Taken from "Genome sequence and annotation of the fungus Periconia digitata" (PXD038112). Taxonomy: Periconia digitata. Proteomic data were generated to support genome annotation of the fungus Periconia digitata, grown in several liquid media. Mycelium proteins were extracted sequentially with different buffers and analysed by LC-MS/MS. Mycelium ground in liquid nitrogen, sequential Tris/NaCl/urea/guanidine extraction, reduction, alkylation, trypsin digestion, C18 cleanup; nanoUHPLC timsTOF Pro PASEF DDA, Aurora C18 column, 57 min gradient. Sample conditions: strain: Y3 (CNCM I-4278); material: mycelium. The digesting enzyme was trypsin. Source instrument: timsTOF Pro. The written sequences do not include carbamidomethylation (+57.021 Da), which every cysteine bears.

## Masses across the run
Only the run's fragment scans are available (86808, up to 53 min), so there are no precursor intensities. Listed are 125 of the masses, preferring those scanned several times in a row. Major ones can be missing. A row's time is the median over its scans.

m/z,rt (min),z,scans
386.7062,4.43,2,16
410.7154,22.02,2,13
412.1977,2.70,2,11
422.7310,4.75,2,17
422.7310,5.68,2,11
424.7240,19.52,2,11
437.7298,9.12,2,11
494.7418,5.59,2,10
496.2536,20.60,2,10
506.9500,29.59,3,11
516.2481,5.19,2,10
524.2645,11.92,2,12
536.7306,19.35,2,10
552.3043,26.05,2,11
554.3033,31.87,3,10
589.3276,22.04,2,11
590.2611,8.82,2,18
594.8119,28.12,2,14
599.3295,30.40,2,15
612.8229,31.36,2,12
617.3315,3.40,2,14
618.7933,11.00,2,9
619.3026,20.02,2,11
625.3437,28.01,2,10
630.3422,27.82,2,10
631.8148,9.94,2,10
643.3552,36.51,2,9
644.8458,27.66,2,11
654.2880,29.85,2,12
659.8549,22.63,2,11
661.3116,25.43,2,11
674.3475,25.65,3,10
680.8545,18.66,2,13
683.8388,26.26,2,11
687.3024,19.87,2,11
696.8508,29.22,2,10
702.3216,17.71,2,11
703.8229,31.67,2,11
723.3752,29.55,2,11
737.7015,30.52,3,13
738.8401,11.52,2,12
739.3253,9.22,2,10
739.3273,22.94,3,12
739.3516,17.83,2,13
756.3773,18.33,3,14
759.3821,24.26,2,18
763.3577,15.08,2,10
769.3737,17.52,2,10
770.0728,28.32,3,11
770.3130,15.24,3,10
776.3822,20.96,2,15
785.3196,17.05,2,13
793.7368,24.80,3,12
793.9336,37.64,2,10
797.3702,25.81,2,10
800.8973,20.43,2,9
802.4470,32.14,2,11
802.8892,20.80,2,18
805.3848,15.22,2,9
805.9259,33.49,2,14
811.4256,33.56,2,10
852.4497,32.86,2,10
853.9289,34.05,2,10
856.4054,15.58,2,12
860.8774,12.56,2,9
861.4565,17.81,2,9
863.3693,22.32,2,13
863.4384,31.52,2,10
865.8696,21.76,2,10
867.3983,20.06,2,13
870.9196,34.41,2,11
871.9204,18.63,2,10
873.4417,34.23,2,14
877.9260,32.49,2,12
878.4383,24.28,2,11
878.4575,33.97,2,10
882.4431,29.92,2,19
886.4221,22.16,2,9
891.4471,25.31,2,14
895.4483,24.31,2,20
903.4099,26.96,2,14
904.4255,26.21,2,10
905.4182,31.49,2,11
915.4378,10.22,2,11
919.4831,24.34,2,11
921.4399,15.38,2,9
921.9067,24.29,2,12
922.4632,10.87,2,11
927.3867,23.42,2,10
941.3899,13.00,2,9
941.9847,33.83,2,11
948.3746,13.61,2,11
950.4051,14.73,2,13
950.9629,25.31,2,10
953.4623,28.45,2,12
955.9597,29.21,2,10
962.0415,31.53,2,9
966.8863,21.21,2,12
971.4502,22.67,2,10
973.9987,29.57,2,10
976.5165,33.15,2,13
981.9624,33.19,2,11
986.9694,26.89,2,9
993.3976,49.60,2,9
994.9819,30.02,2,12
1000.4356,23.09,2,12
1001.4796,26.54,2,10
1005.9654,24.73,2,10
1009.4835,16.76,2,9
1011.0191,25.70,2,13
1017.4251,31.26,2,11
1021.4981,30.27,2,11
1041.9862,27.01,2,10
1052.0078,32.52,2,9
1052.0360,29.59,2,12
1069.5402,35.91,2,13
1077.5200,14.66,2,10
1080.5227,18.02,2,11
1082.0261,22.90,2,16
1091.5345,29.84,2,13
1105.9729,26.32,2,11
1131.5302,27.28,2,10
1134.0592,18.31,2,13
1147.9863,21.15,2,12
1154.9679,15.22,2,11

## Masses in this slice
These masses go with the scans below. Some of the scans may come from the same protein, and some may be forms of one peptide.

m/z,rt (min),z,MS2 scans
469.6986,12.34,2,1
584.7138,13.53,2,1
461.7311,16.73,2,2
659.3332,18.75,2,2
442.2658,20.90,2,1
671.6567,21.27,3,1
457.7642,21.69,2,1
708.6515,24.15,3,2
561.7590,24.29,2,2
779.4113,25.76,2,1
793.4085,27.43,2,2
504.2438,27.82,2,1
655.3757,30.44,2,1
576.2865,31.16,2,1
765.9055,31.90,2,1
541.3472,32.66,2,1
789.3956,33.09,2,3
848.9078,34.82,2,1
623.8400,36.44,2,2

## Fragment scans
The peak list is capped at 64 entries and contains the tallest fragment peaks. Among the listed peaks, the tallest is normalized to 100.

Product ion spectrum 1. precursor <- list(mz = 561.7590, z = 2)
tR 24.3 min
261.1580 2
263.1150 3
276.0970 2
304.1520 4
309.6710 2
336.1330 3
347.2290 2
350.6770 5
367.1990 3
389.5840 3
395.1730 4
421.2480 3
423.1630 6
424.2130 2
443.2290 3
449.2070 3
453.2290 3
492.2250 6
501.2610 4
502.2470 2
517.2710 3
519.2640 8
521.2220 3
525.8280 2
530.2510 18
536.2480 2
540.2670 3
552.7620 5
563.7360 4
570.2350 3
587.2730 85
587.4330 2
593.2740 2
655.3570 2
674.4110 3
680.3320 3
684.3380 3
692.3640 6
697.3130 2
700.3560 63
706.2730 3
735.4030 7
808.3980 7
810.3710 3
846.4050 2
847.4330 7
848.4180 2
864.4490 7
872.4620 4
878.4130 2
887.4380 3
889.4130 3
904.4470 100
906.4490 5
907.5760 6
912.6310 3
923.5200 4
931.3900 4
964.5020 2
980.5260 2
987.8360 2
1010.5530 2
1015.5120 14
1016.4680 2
Leading candidate: SMGFLGPEER (99%)
Peak assignments:
- 530.2510: y4
- 587.2730: y5
- 700.3560: y6
- 350.6770: y6^2
- 847.4330: y7
- 424.2130: y7^2
- 904.4470: y8
- 276.0970: b3
- 423.1630: b4
- 536.2480: b5
- 593.2740: b6
- 570.2350: y5-NH3
- 887.4380: y8-NH3
- 395.1730: a4
- 552.7620: precursor-H2O^2
- 261.1580: int FL
- 336.1330: int MGF

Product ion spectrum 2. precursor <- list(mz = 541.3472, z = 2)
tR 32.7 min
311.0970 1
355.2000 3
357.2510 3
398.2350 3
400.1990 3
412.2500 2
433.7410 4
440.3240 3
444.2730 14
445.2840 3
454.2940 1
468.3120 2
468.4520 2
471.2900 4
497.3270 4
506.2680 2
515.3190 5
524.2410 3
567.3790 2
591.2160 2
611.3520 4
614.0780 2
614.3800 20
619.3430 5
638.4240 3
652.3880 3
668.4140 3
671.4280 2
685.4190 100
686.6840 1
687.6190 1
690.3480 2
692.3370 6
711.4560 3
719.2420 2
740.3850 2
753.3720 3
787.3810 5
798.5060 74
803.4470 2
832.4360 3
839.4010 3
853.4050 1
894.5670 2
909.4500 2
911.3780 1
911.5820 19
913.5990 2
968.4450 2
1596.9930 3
Leading candidate: GLIIAVASPIK (99%)
Peak assignments:
- 357.2510: y3
- 444.2730: y4
- 515.3190: y5
- 614.3800: y6
- 685.4190: y7
- 798.5060: y8
- 911.5820: y9
- 468.3120: b5
- 567.3790: b6
- 638.4240: b7
- 894.5670: y9-NH3

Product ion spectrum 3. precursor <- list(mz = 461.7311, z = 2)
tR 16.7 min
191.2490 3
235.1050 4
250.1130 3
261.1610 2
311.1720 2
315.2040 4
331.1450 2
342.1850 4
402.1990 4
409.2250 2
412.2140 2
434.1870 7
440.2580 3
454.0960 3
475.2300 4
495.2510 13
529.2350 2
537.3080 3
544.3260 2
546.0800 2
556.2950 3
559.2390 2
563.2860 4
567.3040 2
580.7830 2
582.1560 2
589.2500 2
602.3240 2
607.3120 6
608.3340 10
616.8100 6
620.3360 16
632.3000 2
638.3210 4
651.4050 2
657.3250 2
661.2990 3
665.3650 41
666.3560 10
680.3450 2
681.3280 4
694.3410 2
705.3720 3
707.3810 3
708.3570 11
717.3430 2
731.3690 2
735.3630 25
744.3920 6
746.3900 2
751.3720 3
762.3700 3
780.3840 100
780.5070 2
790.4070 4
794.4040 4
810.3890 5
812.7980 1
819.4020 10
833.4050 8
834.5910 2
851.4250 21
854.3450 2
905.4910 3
Leading candidate: AADGLSFGGK (99%)
Peak assignments:
- 495.2510: y5
- 608.3340: y6
- 665.3650: y7
- 780.3840: y8
- 851.4250: y9
- 762.3700: y8-H2O
- 833.4050: y9-H2O
- 235.1050: int SF

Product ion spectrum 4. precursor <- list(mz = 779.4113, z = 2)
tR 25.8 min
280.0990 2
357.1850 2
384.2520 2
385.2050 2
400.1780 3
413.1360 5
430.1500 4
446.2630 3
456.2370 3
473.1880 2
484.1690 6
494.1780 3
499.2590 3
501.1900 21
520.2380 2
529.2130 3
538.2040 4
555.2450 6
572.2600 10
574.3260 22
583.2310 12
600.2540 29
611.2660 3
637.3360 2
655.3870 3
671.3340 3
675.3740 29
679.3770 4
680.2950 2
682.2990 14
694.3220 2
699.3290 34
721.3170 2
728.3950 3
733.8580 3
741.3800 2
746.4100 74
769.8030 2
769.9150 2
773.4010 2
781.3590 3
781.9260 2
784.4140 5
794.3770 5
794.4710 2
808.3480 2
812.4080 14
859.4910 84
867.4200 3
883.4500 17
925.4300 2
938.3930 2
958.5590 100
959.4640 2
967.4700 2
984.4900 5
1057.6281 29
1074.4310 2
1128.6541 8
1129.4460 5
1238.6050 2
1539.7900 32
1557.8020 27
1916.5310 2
Leading candidate: AENDAVVIATGATVAR (99%)
Peak assignments:
- 446.2630: y4
- 574.3260: y6
- 675.3740: y7
- 746.4100: y8
- 859.4910: y9
- 958.5590: y10
- 1057.6281: y11
- 1128.6541: y12
- 679.3770: y14^2
- 430.1500: b4
- 501.1900: b5
- 600.2540: b6
- 699.3290: b7
- 812.4080: b8
- 883.4500: b9
- 984.4900: b10
- 728.3950: y8-H2O
- 484.1690: b5-NH3
- 583.2310: b6-NH3
- 682.2990: b7-NH3
- 967.4700: b10-NH3
- 572.2600: a6
- 671.3340: a7
- 784.4140: a8
- 1557.8020: precursor
- 385.2050: int DAVV
- 400.1780: int NDAV

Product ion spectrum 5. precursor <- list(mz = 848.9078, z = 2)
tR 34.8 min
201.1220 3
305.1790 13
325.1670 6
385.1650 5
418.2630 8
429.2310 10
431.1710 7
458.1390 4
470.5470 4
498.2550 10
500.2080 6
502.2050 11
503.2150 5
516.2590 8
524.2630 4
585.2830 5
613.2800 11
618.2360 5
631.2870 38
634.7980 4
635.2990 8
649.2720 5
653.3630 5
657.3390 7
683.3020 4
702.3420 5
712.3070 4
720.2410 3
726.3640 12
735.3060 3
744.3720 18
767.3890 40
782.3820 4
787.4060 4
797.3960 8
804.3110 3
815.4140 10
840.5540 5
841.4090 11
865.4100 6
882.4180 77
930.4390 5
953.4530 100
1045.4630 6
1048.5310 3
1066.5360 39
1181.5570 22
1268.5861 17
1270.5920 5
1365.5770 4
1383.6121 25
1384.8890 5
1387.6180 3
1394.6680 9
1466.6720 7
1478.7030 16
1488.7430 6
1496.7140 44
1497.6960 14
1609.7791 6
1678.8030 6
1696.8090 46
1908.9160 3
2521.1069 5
Leading candidate: SLLDSDLADDAYLSAK (99%)
Peak assignments:
- 305.1790: y3
- 418.2630: y4
- 767.3890: y7
- 882.4180: y8
- 953.4530: y9
- 1066.5360: y10
- 1181.5570: y11
- 1268.5861: y12
- 634.7980: y12^2
- 1383.6121: y13
- 1496.7140: y14
- 1609.7791: y15
- 201.1220: b2
- 429.2310: b4
- 516.2590: b5
- 631.2870: b6
- 744.3720: b7
- 815.4140: b8
- 930.4390: b9
- 1045.4630: b10
- 1048.5310: y10-H2O
- 683.3020: y13-H2O^2
- 1478.7030: y14-H2O
- 498.2550: b5-H2O
- 613.2800: b6-H2O
- 726.3640: b7-H2O
- 797.3960: b8-H2O
- 1696.8090: precursor
- 431.1710: int LDSD

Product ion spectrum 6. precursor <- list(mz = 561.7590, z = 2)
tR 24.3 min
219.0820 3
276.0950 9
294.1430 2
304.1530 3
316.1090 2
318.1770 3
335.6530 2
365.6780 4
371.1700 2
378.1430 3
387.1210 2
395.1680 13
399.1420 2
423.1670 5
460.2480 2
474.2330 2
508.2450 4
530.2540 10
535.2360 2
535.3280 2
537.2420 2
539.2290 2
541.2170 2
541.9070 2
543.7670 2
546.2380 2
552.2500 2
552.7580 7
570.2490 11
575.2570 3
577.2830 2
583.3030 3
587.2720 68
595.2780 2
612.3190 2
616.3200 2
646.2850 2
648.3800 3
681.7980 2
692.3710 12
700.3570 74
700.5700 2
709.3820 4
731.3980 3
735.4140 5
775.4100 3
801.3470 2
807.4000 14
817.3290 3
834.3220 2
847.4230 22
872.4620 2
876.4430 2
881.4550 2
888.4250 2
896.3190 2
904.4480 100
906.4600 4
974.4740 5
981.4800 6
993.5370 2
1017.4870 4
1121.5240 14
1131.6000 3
The same precursor as scan 1 and at about the same time. Shared peaks include that scan's b3, b4, y4, y5, y6, y7 and y8.
Leading candidate: SMGFLGPEER (99%)
Peak assignments:
- 530.2540: y4
- 587.2720: y5
- 294.1430: y5^2
- 700.3570: y6
- 847.4230: y7
- 904.4480: y8
- 219.0820: b2
- 276.0950: b3
- 423.1670: b4
- 570.2490: y5-NH3
- 1017.4870: y9-H2O
- 575.2570: b6-H2O
- 801.3470: b8-H2O
- 552.7580: precursor-H2O^2
- 318.1770: int GFL

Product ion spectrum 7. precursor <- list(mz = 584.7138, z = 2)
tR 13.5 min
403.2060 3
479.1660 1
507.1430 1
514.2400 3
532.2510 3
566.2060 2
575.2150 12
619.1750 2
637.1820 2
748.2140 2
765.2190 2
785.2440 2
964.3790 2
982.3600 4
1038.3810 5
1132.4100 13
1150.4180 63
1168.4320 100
Leading candidate: none found

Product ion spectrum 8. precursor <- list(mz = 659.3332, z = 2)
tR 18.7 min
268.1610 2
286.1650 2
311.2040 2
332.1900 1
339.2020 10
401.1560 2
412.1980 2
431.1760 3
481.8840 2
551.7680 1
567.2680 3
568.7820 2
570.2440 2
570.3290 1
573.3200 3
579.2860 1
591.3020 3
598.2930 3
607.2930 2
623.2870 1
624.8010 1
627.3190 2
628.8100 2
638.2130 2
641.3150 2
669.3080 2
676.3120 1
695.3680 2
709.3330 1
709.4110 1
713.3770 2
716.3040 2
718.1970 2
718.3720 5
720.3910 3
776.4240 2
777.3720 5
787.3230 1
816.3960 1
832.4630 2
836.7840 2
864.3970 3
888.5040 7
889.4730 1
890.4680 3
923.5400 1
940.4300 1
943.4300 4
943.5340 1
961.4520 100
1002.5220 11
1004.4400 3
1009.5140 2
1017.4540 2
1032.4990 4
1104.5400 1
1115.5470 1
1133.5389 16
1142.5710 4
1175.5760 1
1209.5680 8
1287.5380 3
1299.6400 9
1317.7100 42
Leading candidate: AITAPSTDSIDAR (90%)
Peak assignments:
- 676.3120: y6
- 777.3720: y7
- 864.3970: y8
- 961.4520: y9
- 1032.4990: y10
- 1133.5389: y11
- 567.2680: y11^2
- 943.4300: y9-H2O
- 1115.5470: y11-H2O
- 268.1610: b3-H2O
- 339.2020: b4-H2O
- 431.1760: int DSID

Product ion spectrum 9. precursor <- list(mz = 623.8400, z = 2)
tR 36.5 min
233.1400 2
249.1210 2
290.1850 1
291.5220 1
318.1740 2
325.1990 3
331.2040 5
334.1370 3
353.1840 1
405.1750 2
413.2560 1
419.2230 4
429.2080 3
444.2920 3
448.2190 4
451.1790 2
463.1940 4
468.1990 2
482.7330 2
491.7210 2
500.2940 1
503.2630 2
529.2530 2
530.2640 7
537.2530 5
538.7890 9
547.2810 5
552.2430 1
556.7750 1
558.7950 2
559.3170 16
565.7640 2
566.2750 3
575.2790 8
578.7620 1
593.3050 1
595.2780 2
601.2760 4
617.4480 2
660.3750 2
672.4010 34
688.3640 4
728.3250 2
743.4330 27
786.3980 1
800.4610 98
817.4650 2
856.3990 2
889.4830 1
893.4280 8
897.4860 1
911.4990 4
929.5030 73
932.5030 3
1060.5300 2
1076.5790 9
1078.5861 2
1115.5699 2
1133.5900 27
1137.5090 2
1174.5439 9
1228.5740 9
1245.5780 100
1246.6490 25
Leading candidate: LGFEGALDLVGR (99%)
Peak assignments:
- 331.2040: y3
- 444.2920: y4
- 559.3170: y5
- 672.4010: y6
- 743.4330: y7
- 800.4610: y8
- 929.5030: y9
- 1076.5790: y10
- 538.7890: y10^2
- 1133.5900: y11
- 575.2790: b6
- 688.3640: b7
- 911.4990: y9-H2O
- 1115.5699: y11-H2O
- 429.2080: b4-H2O
- 290.1850: a3
- 334.1370: int GFE
- 405.1750: int FEGA

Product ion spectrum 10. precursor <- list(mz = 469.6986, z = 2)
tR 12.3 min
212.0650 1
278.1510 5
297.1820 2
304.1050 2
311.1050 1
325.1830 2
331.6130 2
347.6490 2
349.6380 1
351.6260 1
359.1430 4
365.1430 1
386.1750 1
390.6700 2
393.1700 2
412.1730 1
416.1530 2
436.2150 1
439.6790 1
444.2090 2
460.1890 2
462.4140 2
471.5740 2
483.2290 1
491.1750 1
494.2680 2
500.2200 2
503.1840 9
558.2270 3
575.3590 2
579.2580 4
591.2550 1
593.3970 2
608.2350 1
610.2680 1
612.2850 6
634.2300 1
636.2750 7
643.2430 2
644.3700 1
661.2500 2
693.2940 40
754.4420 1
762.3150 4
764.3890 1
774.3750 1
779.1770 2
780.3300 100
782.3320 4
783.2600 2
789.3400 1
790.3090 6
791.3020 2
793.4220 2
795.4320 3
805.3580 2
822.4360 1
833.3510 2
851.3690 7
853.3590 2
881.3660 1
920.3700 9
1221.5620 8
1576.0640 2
Leading candidate: SASGGWDMK (99%)
Peak assignments:
- 278.1510: y2
- 393.1700: y3
- 579.2580: y4
- 636.2750: y5
- 693.2940: y6
- 780.3300: y7
- 390.6700: y7^2
- 851.3690: y8
- 661.2500: b7
- 762.3150: y7-H2O
- 833.3510: y8-H2O
- 643.2430: b7-H2O
- 416.1530: int GGWD

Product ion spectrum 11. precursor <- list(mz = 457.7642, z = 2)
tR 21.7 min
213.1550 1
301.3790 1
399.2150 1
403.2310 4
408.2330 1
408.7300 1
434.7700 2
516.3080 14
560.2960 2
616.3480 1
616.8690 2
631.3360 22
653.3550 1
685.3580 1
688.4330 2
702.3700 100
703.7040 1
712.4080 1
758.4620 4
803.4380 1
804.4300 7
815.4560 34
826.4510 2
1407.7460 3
Leading candidate: VLADIVER (99%)
Peak assignments:
- 403.2310: y3
- 516.3080: y4
- 631.3360: y5
- 702.3700: y6
- 815.4560: y7
- 408.2330: y7^2
- 213.1550: b2
- 399.2150: b4
- 685.3580: y6-NH3

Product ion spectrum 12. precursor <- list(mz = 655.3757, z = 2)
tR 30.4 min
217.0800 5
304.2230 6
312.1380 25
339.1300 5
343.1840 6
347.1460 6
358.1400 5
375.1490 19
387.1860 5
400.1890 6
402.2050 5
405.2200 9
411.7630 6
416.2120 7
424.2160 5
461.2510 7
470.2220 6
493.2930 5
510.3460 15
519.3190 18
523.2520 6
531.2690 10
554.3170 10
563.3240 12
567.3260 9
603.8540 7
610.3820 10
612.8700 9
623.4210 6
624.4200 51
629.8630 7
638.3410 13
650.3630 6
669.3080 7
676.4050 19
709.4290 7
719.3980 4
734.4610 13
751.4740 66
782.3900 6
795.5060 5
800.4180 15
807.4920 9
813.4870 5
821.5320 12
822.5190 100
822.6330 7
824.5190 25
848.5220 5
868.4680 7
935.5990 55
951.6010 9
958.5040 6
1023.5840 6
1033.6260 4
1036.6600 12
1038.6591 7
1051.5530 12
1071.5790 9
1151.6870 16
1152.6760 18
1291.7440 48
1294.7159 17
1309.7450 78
Leading candidate: SADTIAQIIHLK (99%)
Peak assignments:
- 510.3460: y4
- 623.4210: y5
- 751.4740: y6
- 822.5190: y7
- 411.7630: y7^2
- 935.5990: y8
- 1036.6600: y9
- 1151.6870: y10
- 375.1490: b4
- 800.4180: b8
- 734.4610: y6-NH3
- 470.2220: b5-H2O
- 669.3080: b7-H2O
- 782.3900: b8-H2O
- 1309.7450: precursor

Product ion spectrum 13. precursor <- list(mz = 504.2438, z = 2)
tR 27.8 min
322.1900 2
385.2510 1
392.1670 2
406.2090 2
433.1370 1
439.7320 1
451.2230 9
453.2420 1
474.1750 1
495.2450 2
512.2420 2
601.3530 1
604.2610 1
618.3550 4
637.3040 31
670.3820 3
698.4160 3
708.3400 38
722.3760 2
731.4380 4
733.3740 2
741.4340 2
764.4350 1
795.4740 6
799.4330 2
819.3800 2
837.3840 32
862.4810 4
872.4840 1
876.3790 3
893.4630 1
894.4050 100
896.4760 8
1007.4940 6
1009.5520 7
Leading candidate: LGEAWEFR (99%)
Peak assignments:
- 451.2230: y3
- 637.3040: y4
- 708.3400: y5
- 837.3840: y6
- 894.4050: y7
- 819.3800: y6-H2O
- 495.2450: precursor-H2O^2
- 1007.4940: precursor

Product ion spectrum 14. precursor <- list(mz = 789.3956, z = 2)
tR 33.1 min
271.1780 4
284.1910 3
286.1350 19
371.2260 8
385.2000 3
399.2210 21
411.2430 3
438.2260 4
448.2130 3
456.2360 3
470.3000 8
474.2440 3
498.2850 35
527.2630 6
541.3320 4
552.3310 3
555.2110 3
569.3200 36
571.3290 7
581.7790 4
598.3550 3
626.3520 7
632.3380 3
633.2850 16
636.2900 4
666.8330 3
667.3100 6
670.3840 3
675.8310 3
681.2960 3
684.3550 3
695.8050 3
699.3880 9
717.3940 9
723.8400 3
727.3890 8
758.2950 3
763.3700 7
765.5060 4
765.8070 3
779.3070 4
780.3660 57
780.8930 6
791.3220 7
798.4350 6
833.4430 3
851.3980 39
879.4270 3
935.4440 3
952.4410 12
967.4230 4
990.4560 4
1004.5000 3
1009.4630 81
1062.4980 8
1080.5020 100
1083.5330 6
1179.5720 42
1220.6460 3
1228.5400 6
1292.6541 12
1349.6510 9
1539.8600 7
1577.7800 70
Leading candidate: DLGLVAGTAFANSEGR (99%)
Peak assignments:
- 448.2130: y4
- 633.2850: y6
- 780.3660: y7
- 851.3980: y8
- 952.4410: y9
- 1009.4630: y10
- 1080.5020: y11
- 1179.5720: y12
- 1292.6541: y13
- 1349.6510: y14
- 286.1350: b3
- 399.2210: b4
- 498.2850: b5
- 569.3200: b6
- 626.3520: b7
- 727.3890: b8
- 798.4350: b9
- 1062.4980: y11-H2O
- 581.7790: y12-NH3^2
- 666.8330: y14-NH3^2
- 371.2260: a4
- 541.3320: a6
- 598.3550: a7
- 780.8930: precursor-NH3^2
- 1577.7800: precursor

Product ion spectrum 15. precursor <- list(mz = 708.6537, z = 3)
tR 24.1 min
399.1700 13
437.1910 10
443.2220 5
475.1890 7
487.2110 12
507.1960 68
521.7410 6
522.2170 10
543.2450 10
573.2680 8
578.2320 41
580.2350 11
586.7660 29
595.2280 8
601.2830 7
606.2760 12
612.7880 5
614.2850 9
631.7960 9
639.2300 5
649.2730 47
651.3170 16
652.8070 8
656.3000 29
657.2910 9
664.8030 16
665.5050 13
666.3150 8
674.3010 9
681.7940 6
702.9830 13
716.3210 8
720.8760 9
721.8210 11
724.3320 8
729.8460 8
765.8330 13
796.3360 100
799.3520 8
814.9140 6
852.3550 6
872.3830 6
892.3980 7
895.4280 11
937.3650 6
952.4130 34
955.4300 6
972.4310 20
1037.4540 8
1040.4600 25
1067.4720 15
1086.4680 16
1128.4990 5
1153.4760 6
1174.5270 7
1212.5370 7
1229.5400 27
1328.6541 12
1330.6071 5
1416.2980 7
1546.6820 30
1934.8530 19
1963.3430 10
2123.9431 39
Leading candidate: TSPGHYNTNLSGVFAAGDCR (90%)
Peak assignments:
- 507.1960: y4
- 578.2320: y5
- 649.2730: y6
- 796.3360: y7
- 952.4130: y9
- 972.4310: b9
- 543.2450: b10^2
- 586.7660: b11^2
- 1229.5400: b12
- 664.8030: b13^2
- 895.4280: b18^2
- 1067.4720: b10-H2O
- 1212.5370: b12-NH3
- 606.2760: b12-H2O^2
- 656.3000: b13-NH3^2
- 729.8460: b14-NH3^2
- 702.9830: precursor-NH3^3
- 2123.9431: precursor
- 443.2220: int NTNL

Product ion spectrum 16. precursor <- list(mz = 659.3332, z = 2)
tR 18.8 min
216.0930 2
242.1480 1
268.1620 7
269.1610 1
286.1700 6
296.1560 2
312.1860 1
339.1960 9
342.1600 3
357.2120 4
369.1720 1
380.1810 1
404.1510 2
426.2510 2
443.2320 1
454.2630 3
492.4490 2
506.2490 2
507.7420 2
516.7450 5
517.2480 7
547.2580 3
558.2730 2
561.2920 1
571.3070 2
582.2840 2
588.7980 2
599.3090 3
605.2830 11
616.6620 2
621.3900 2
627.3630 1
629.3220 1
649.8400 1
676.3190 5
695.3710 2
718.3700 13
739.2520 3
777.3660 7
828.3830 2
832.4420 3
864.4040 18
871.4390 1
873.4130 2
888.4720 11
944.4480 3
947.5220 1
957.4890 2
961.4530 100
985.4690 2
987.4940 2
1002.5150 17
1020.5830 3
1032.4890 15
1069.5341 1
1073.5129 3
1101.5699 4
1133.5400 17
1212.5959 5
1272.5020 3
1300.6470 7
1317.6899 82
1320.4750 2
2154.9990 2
The same precursor as scan 8 and at about the same time. The peaks in common include that scan's y6, y7, y8, y9, y10 and y11.
Leading candidate: AITAPSTDSIDAR (99%)
Peak assignments:
- 561.2920: y5
- 676.3190: y6
- 777.3660: y7
- 864.4040: y8
- 961.4530: y9
- 1032.4890: y10
- 516.7450: y10^2
- 1133.5400: y11
- 286.1700: b3
- 357.2120: b4
- 454.2630: b5
- 957.4890: b10
- 380.1810: y7-H2O^2
- 507.7420: y10-H2O^2
- 558.2730: y11-H2O^2
- 268.1620: b3-H2O
- 339.1960: b4-H2O
Looks chimeric with: SGAVNGLLSGENAK [z=2] - b7 599.3090, y6 605.2830, y7 718.3700, y9 888.4720, y10 1002.5150

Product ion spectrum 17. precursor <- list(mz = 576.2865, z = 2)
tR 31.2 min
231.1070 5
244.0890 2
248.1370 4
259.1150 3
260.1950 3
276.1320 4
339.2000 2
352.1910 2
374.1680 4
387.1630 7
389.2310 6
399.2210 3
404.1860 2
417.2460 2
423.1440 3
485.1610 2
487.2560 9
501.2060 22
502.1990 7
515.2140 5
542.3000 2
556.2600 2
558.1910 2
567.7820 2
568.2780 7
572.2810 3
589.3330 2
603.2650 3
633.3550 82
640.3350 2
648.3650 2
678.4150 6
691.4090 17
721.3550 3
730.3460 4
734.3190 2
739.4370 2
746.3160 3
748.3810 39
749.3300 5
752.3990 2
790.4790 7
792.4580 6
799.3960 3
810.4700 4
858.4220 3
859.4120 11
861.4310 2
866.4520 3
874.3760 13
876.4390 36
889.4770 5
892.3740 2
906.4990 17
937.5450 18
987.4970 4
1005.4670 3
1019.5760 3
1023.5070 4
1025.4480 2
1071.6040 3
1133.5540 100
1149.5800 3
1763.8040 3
Leading candidate: QFQDPFELK (99%)
Peak assignments:
- 260.1950: y2
- 633.3550: y5
- 748.3810: y6
- 876.4390: y7
- 1023.5070: y8
- 276.1320: b2
- 404.1860: b3
- 892.3740: b7
- 1005.4670: b8
- 858.4220: y7-H2O
- 859.4120: y7-NH3
- 387.1630: b3-NH3
- 501.2060: b4-H2O
- 248.1370: a2
- 244.0890: int QD
- 374.1680: int PFE

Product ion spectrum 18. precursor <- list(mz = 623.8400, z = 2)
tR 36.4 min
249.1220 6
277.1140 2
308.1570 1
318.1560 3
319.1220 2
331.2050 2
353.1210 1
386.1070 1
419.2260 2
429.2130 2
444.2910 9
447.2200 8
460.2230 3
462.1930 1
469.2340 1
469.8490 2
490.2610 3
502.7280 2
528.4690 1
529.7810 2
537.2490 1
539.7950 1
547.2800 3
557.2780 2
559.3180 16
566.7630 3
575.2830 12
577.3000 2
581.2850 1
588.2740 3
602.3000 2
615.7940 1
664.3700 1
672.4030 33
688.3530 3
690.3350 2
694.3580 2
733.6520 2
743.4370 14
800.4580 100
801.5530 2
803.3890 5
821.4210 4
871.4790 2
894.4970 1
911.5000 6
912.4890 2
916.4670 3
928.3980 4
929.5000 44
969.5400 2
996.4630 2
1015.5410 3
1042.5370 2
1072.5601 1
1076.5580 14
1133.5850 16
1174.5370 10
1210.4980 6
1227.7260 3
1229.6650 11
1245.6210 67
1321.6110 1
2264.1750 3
The same precursor as scan 9 and at about the same time. The peaks in common include scan 9's y4, y5, y6, y7, y8, y9, y10 and y11.
Leading candidate: LGFEGALDLVGR (99%)
Peak assignments:
- 331.2050: y3
- 444.2910: y4
- 559.3180: y5
- 672.4030: y6
- 743.4370: y7
- 800.4580: y8
- 929.5000: y9
- 1076.5580: y10
- 1133.5850: y11
- 447.2200: b4
- 575.2830: b6
- 688.3530: b7
- 803.3890: b8
- 916.4670: b9
- 1015.5410: b10
- 1072.5601: b11
- 911.5000: y9-H2O
- 912.4890: y9-NH3
- 529.7810: y10-H2O^2
- 429.2130: b4-H2O
- 557.2780: b6-H2O
- 419.2260: a4

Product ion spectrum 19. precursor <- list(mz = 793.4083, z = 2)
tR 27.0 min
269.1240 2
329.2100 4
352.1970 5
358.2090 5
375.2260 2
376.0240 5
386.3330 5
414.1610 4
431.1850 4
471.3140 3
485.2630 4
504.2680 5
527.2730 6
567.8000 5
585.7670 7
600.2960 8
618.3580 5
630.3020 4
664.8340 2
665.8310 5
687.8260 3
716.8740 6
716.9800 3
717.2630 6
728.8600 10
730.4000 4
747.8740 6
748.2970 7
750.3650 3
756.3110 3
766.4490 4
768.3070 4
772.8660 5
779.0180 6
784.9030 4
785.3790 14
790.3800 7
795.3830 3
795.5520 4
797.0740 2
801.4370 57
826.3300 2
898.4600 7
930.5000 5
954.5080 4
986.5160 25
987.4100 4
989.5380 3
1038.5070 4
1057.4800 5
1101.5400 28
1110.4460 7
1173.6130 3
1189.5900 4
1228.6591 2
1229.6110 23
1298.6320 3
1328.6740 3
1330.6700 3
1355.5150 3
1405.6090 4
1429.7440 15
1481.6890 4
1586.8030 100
Leading candidate: GVTVGADGQPSLESLR (99%)
Peak assignments:
- 375.2260: y3
- 504.2680: y4
- 801.4370: y7
- 986.5160: y9
- 1101.5400: y10
- 1229.6110: y12
- 1328.6740: y13
- 664.8340: y13^2
- 1429.7440: y14
- 485.2630: b6
- 600.2960: b7
- 785.3790: b9
- 1298.6320: b14
- 358.2090: y3-NH3
- 784.9030: precursor-NH3^2

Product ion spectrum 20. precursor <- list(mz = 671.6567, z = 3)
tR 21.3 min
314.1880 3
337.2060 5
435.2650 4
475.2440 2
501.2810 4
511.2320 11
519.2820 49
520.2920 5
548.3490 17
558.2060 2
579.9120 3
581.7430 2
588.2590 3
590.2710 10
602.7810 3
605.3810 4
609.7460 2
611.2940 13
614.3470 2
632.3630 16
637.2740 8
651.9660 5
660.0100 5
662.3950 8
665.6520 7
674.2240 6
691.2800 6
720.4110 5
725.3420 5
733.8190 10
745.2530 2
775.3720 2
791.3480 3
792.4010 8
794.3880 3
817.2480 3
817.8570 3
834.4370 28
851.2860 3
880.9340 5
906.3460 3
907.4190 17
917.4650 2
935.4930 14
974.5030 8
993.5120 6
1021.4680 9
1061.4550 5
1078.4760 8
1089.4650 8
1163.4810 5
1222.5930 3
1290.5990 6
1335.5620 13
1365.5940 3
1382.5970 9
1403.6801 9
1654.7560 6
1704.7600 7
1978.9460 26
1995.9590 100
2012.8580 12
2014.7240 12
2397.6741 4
Leading candidate: HVVVIGGGDTGNDCIGTSVR (99%)
Peak assignments:
- 519.2820: y5
- 632.3630: y6
- 792.4010: y7
- 907.4190: y8
- 1021.4680: y9
- 511.2320: y9^2
- 1078.4760: y10
- 590.2710: y11^2
- 435.2650: b4
- 548.3490: b5
- 605.3810: b6
- 662.3950: b7
- 834.4370: b9
- 935.4930: b10
- 611.2940: b13^2
- 501.2810: y5-H2O
- 614.3470: y6-H2O
- 775.3720: y7-NH3
- 1061.4550: y10-NH3
- 917.4650: b10-H2O
- 974.5030: b11-H2O
- 602.7810: b13-NH3^2
- 665.6520: precursor-H2O^3

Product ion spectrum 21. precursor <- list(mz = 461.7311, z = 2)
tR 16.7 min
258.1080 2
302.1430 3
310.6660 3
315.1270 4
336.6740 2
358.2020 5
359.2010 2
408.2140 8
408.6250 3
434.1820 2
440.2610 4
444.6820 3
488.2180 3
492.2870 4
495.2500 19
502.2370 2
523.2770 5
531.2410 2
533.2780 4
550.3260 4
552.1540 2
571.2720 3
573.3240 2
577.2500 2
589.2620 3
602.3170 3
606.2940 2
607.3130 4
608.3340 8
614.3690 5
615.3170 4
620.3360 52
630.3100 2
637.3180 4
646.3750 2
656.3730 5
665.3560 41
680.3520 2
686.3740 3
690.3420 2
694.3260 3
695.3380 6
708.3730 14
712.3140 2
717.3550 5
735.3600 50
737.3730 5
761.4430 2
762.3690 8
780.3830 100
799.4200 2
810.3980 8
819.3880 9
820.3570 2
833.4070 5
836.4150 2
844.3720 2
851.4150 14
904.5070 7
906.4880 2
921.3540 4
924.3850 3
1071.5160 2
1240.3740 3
Same precursor as scan 3 and at about the same time. Recurring here: that scan's y5, y6, y7, y8 and y9.
Leading candidate: AADGLSFGGK (99%)
Peak assignments:
- 495.2500: y5
- 608.3340: y6
- 665.3560: y7
- 780.3830: y8
- 851.4150: y9
- 258.1080: b3
- 315.1270: b4
- 762.3690: y8-H2O
- 833.4070: y9-H2O

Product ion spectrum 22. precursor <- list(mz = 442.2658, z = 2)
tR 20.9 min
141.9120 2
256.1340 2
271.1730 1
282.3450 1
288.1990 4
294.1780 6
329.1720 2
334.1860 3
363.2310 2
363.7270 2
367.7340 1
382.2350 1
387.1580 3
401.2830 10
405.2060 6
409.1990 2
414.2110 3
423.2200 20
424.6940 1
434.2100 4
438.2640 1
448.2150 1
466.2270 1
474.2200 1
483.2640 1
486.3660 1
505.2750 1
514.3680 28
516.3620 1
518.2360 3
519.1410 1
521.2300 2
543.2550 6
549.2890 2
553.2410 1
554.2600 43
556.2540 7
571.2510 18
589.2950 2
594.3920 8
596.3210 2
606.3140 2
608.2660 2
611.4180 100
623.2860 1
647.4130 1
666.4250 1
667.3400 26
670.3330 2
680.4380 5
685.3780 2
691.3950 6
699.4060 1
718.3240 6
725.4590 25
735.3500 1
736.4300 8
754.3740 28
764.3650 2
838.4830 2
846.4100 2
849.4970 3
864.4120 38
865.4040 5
Leading candidate: GTNPLLIR (99%)
Peak assignments:
- 288.1990: y2
- 401.2830: y3
- 514.3680: y4
- 611.4180: y5
- 725.4590: y6
- 363.2310: y6^2
- 271.1730: y2-NH3
- 594.3920: y5-NH3
- 466.2270: b5-NH3
- 691.3950: b7-H2O
- 438.2640: int NPLL
Looks chimeric with: QSLMEFK [z=2] - y2 294.1780, y3 423.2200, y4 554.2600, y5 667.3400, y6 754.3740

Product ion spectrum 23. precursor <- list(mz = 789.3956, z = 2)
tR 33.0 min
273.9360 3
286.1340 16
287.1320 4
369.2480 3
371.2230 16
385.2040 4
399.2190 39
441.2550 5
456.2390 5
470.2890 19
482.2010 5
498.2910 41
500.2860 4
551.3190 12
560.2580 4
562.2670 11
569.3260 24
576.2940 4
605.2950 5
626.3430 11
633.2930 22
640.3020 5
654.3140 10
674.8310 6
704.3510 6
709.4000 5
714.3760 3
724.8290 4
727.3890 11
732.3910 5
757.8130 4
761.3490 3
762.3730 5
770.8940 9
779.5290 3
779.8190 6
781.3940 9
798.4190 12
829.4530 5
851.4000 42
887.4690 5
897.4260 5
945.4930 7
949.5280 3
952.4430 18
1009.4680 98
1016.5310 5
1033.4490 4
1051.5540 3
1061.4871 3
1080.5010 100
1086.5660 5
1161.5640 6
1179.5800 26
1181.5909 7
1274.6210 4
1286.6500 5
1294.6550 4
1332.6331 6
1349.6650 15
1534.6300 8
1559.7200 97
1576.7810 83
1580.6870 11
The same precursor as scan 14 and at about the same time. Shared peaks include that scan's b9, y6, y8, y9, y10, y11, y12 and y14.
Leading candidate: DLGLVAGTAFANSEGR (99%)
Peak assignments:
- 562.2670: y5
- 633.2930: y6
- 851.4000: y8
- 952.4430: y9
- 1009.4680: y10
- 1080.5010: y11
- 1179.5800: y12
- 1349.6650: y14
- 286.1340: b3
- 399.2190: b4
- 498.2910: b5
- 569.3260: b6
- 626.3430: b7
- 727.3890: b8
- 798.4190: b9
- 945.4930: b10
- 1016.5310: b11
- 1161.5640: y12-H2O
- 1274.6210: y13-H2O
- 1332.6331: y14-NH3
- 551.3190: b6-H2O
- 709.4000: b8-H2O

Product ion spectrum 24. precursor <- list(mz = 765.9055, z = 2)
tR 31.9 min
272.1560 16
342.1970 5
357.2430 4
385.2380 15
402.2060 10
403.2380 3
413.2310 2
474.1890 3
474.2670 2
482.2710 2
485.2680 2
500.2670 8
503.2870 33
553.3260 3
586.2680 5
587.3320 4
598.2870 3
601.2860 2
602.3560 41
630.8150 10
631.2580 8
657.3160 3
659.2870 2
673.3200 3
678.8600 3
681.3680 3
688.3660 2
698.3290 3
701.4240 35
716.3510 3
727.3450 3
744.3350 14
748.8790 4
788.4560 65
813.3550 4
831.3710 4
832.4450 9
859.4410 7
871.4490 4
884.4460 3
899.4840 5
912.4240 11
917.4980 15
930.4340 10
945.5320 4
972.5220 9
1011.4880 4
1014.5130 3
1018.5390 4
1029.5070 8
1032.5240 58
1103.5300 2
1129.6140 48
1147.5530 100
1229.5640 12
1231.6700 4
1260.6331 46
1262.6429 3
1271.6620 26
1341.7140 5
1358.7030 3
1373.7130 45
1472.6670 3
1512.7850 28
Leading candidate: TAQTPSISSAIADLR (90%)
Peak assignments:
- 403.2380: y3
- 474.2670: y4
- 832.4450: y8
- 945.5320: y9
- 1129.6140: y11
- 1358.7030: y13
- 402.2060: b4
- 1341.7140: y13-NH3
- 681.3680: b7-H2O

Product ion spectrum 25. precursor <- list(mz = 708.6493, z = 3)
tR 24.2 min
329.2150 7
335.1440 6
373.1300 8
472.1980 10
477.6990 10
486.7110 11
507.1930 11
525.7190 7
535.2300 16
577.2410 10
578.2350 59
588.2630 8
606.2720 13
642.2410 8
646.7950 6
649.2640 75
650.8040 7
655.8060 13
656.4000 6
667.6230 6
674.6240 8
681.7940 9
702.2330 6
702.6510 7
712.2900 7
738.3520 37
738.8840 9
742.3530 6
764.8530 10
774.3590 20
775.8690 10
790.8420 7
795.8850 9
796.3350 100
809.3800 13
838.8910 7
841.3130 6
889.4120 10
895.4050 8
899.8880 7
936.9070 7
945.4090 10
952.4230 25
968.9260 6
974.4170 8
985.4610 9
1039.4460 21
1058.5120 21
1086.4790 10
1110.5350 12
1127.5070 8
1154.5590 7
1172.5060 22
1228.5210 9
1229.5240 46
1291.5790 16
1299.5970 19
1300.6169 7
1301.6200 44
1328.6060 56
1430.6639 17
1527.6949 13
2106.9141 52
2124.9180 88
The same precursor as scan 15 and at about the same time. Recurring here: that scan's b12, y4, y5, y6, y7 and y9.
Leading candidate: TSPGHYNTNLSGVFAAGDCR (90%)
Peak assignments:
- 335.1440: y2
- 507.1930: y4
- 578.2350: y5
- 649.2640: y6
- 796.3350: y7
- 895.4050: y8
- 952.4230: y9
- 1039.4460: y10
- 486.7110: b9^2
- 1172.5060: b11
- 1229.5240: b12
- 1328.6060: b13
- 738.3520: b14^2
- 809.3800: b16^2
- 477.6990: b9-H2O^2
- 606.2720: b12-H2O^2
- 655.8060: b13-H2O^2
- 764.8530: b15-H2O^2
- 1300.6169: a13
- 702.6510: precursor-H2O^3

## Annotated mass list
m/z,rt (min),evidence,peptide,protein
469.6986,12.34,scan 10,SASGGWDMK,Glutamate synthase [NADH] (A0A9W4UBD5)
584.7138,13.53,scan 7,not assigned,-
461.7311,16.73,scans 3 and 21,AADGLSFGGK,Amidohydrolase 3 domain-containing protein (A0A9W4ULK8)
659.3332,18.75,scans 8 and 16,AITAPSTDSIDAR,Amidohydrolase 3 domain-containing protein (A0A9W4ULK8)
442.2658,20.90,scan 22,GTNPLLIR,Amidohydrolase 3 domain-containing protein (A0A9W4ULK8)
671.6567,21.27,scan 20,HVVVIGGGDTGNDCIGTSVR,Glutamate synthase [NADH] (A0A9W4UBD5)
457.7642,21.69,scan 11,VLADIVER,Glutamate synthase [NADH] (A0A9W4UBD5)
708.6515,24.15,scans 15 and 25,TSPGHYNTNLSGVFAAGDCR,Glutamate synthase [NADH] (A0A9W4UBD5)
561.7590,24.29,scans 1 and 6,SMGFLGPEER,Glutamate synthase [NADH] (A0A9W4UBD5)
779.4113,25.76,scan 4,AENDAVVIATGATVAR,Glutamate synthase [NADH] (A0A9W4UBD5)
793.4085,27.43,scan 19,GVTVGADGQPSLESLR,Glutamate synthase [NADH] (A0A9W4UBD5)
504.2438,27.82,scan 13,LGEAWEFR,Amidohydrolase 3 domain-containing protein (A0A9W4ULK8)
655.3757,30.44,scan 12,SADTIAQIIHLK,Amidohydrolase 3 domain-containing protein (A0A9W4ULK8)
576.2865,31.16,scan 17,QFQDPFELK,Amidohydrolase 3 domain-containing protein (A0A9W4ULK8)
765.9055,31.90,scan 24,TAQTPSISSAIADLR,Amidohydrolase 3 domain-containing protein (A0A9W4ULK8)
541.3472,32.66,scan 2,GLIIAVASPIK,Amidohydrolase 3 domain-containing protein (A0A9W4ULK8)
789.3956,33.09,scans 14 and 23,DLGLVAGTAFANSEGR,Amidohydrolase 3 domain-containing protein (A0A9W4ULK8)
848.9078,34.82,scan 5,SLLDSDLADDAYLSAK,Glutamate synthase [NADH] (A0A9W4UBD5)
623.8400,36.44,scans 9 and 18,LGFEGALDLVGR,Amidohydrolase 3 domain-containing protein (A0A9W4ULK8)

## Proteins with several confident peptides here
- Scans 1, 4, 5, 6, 10, 11, 15, 19, 20 and 25: 8 peptides of Glutamate synthase [NADH] (PDIGIT_LOCUS4190, A0A9W4UBD5). These scans cover residues 1838-1869, 1894-1909, 1912-1931, 2011-2019, 2036-2053 and 2061-2080 of its 2141 residues.
- Scans 2, 3, 8, 9, 12, 13, 14, 16, 17, 18, 21, 22, 23 and 24: 10 peptides of Amidohydrolase 3 domain-containing protein (PDIGIT_LOCUS11048, A0A9W4ULK8). These scans cover residues 99-106, 142-152, 296-303, 519-527, 653-662, 675-687, 723-737, 781-792 and 889-916 of its 967 residues.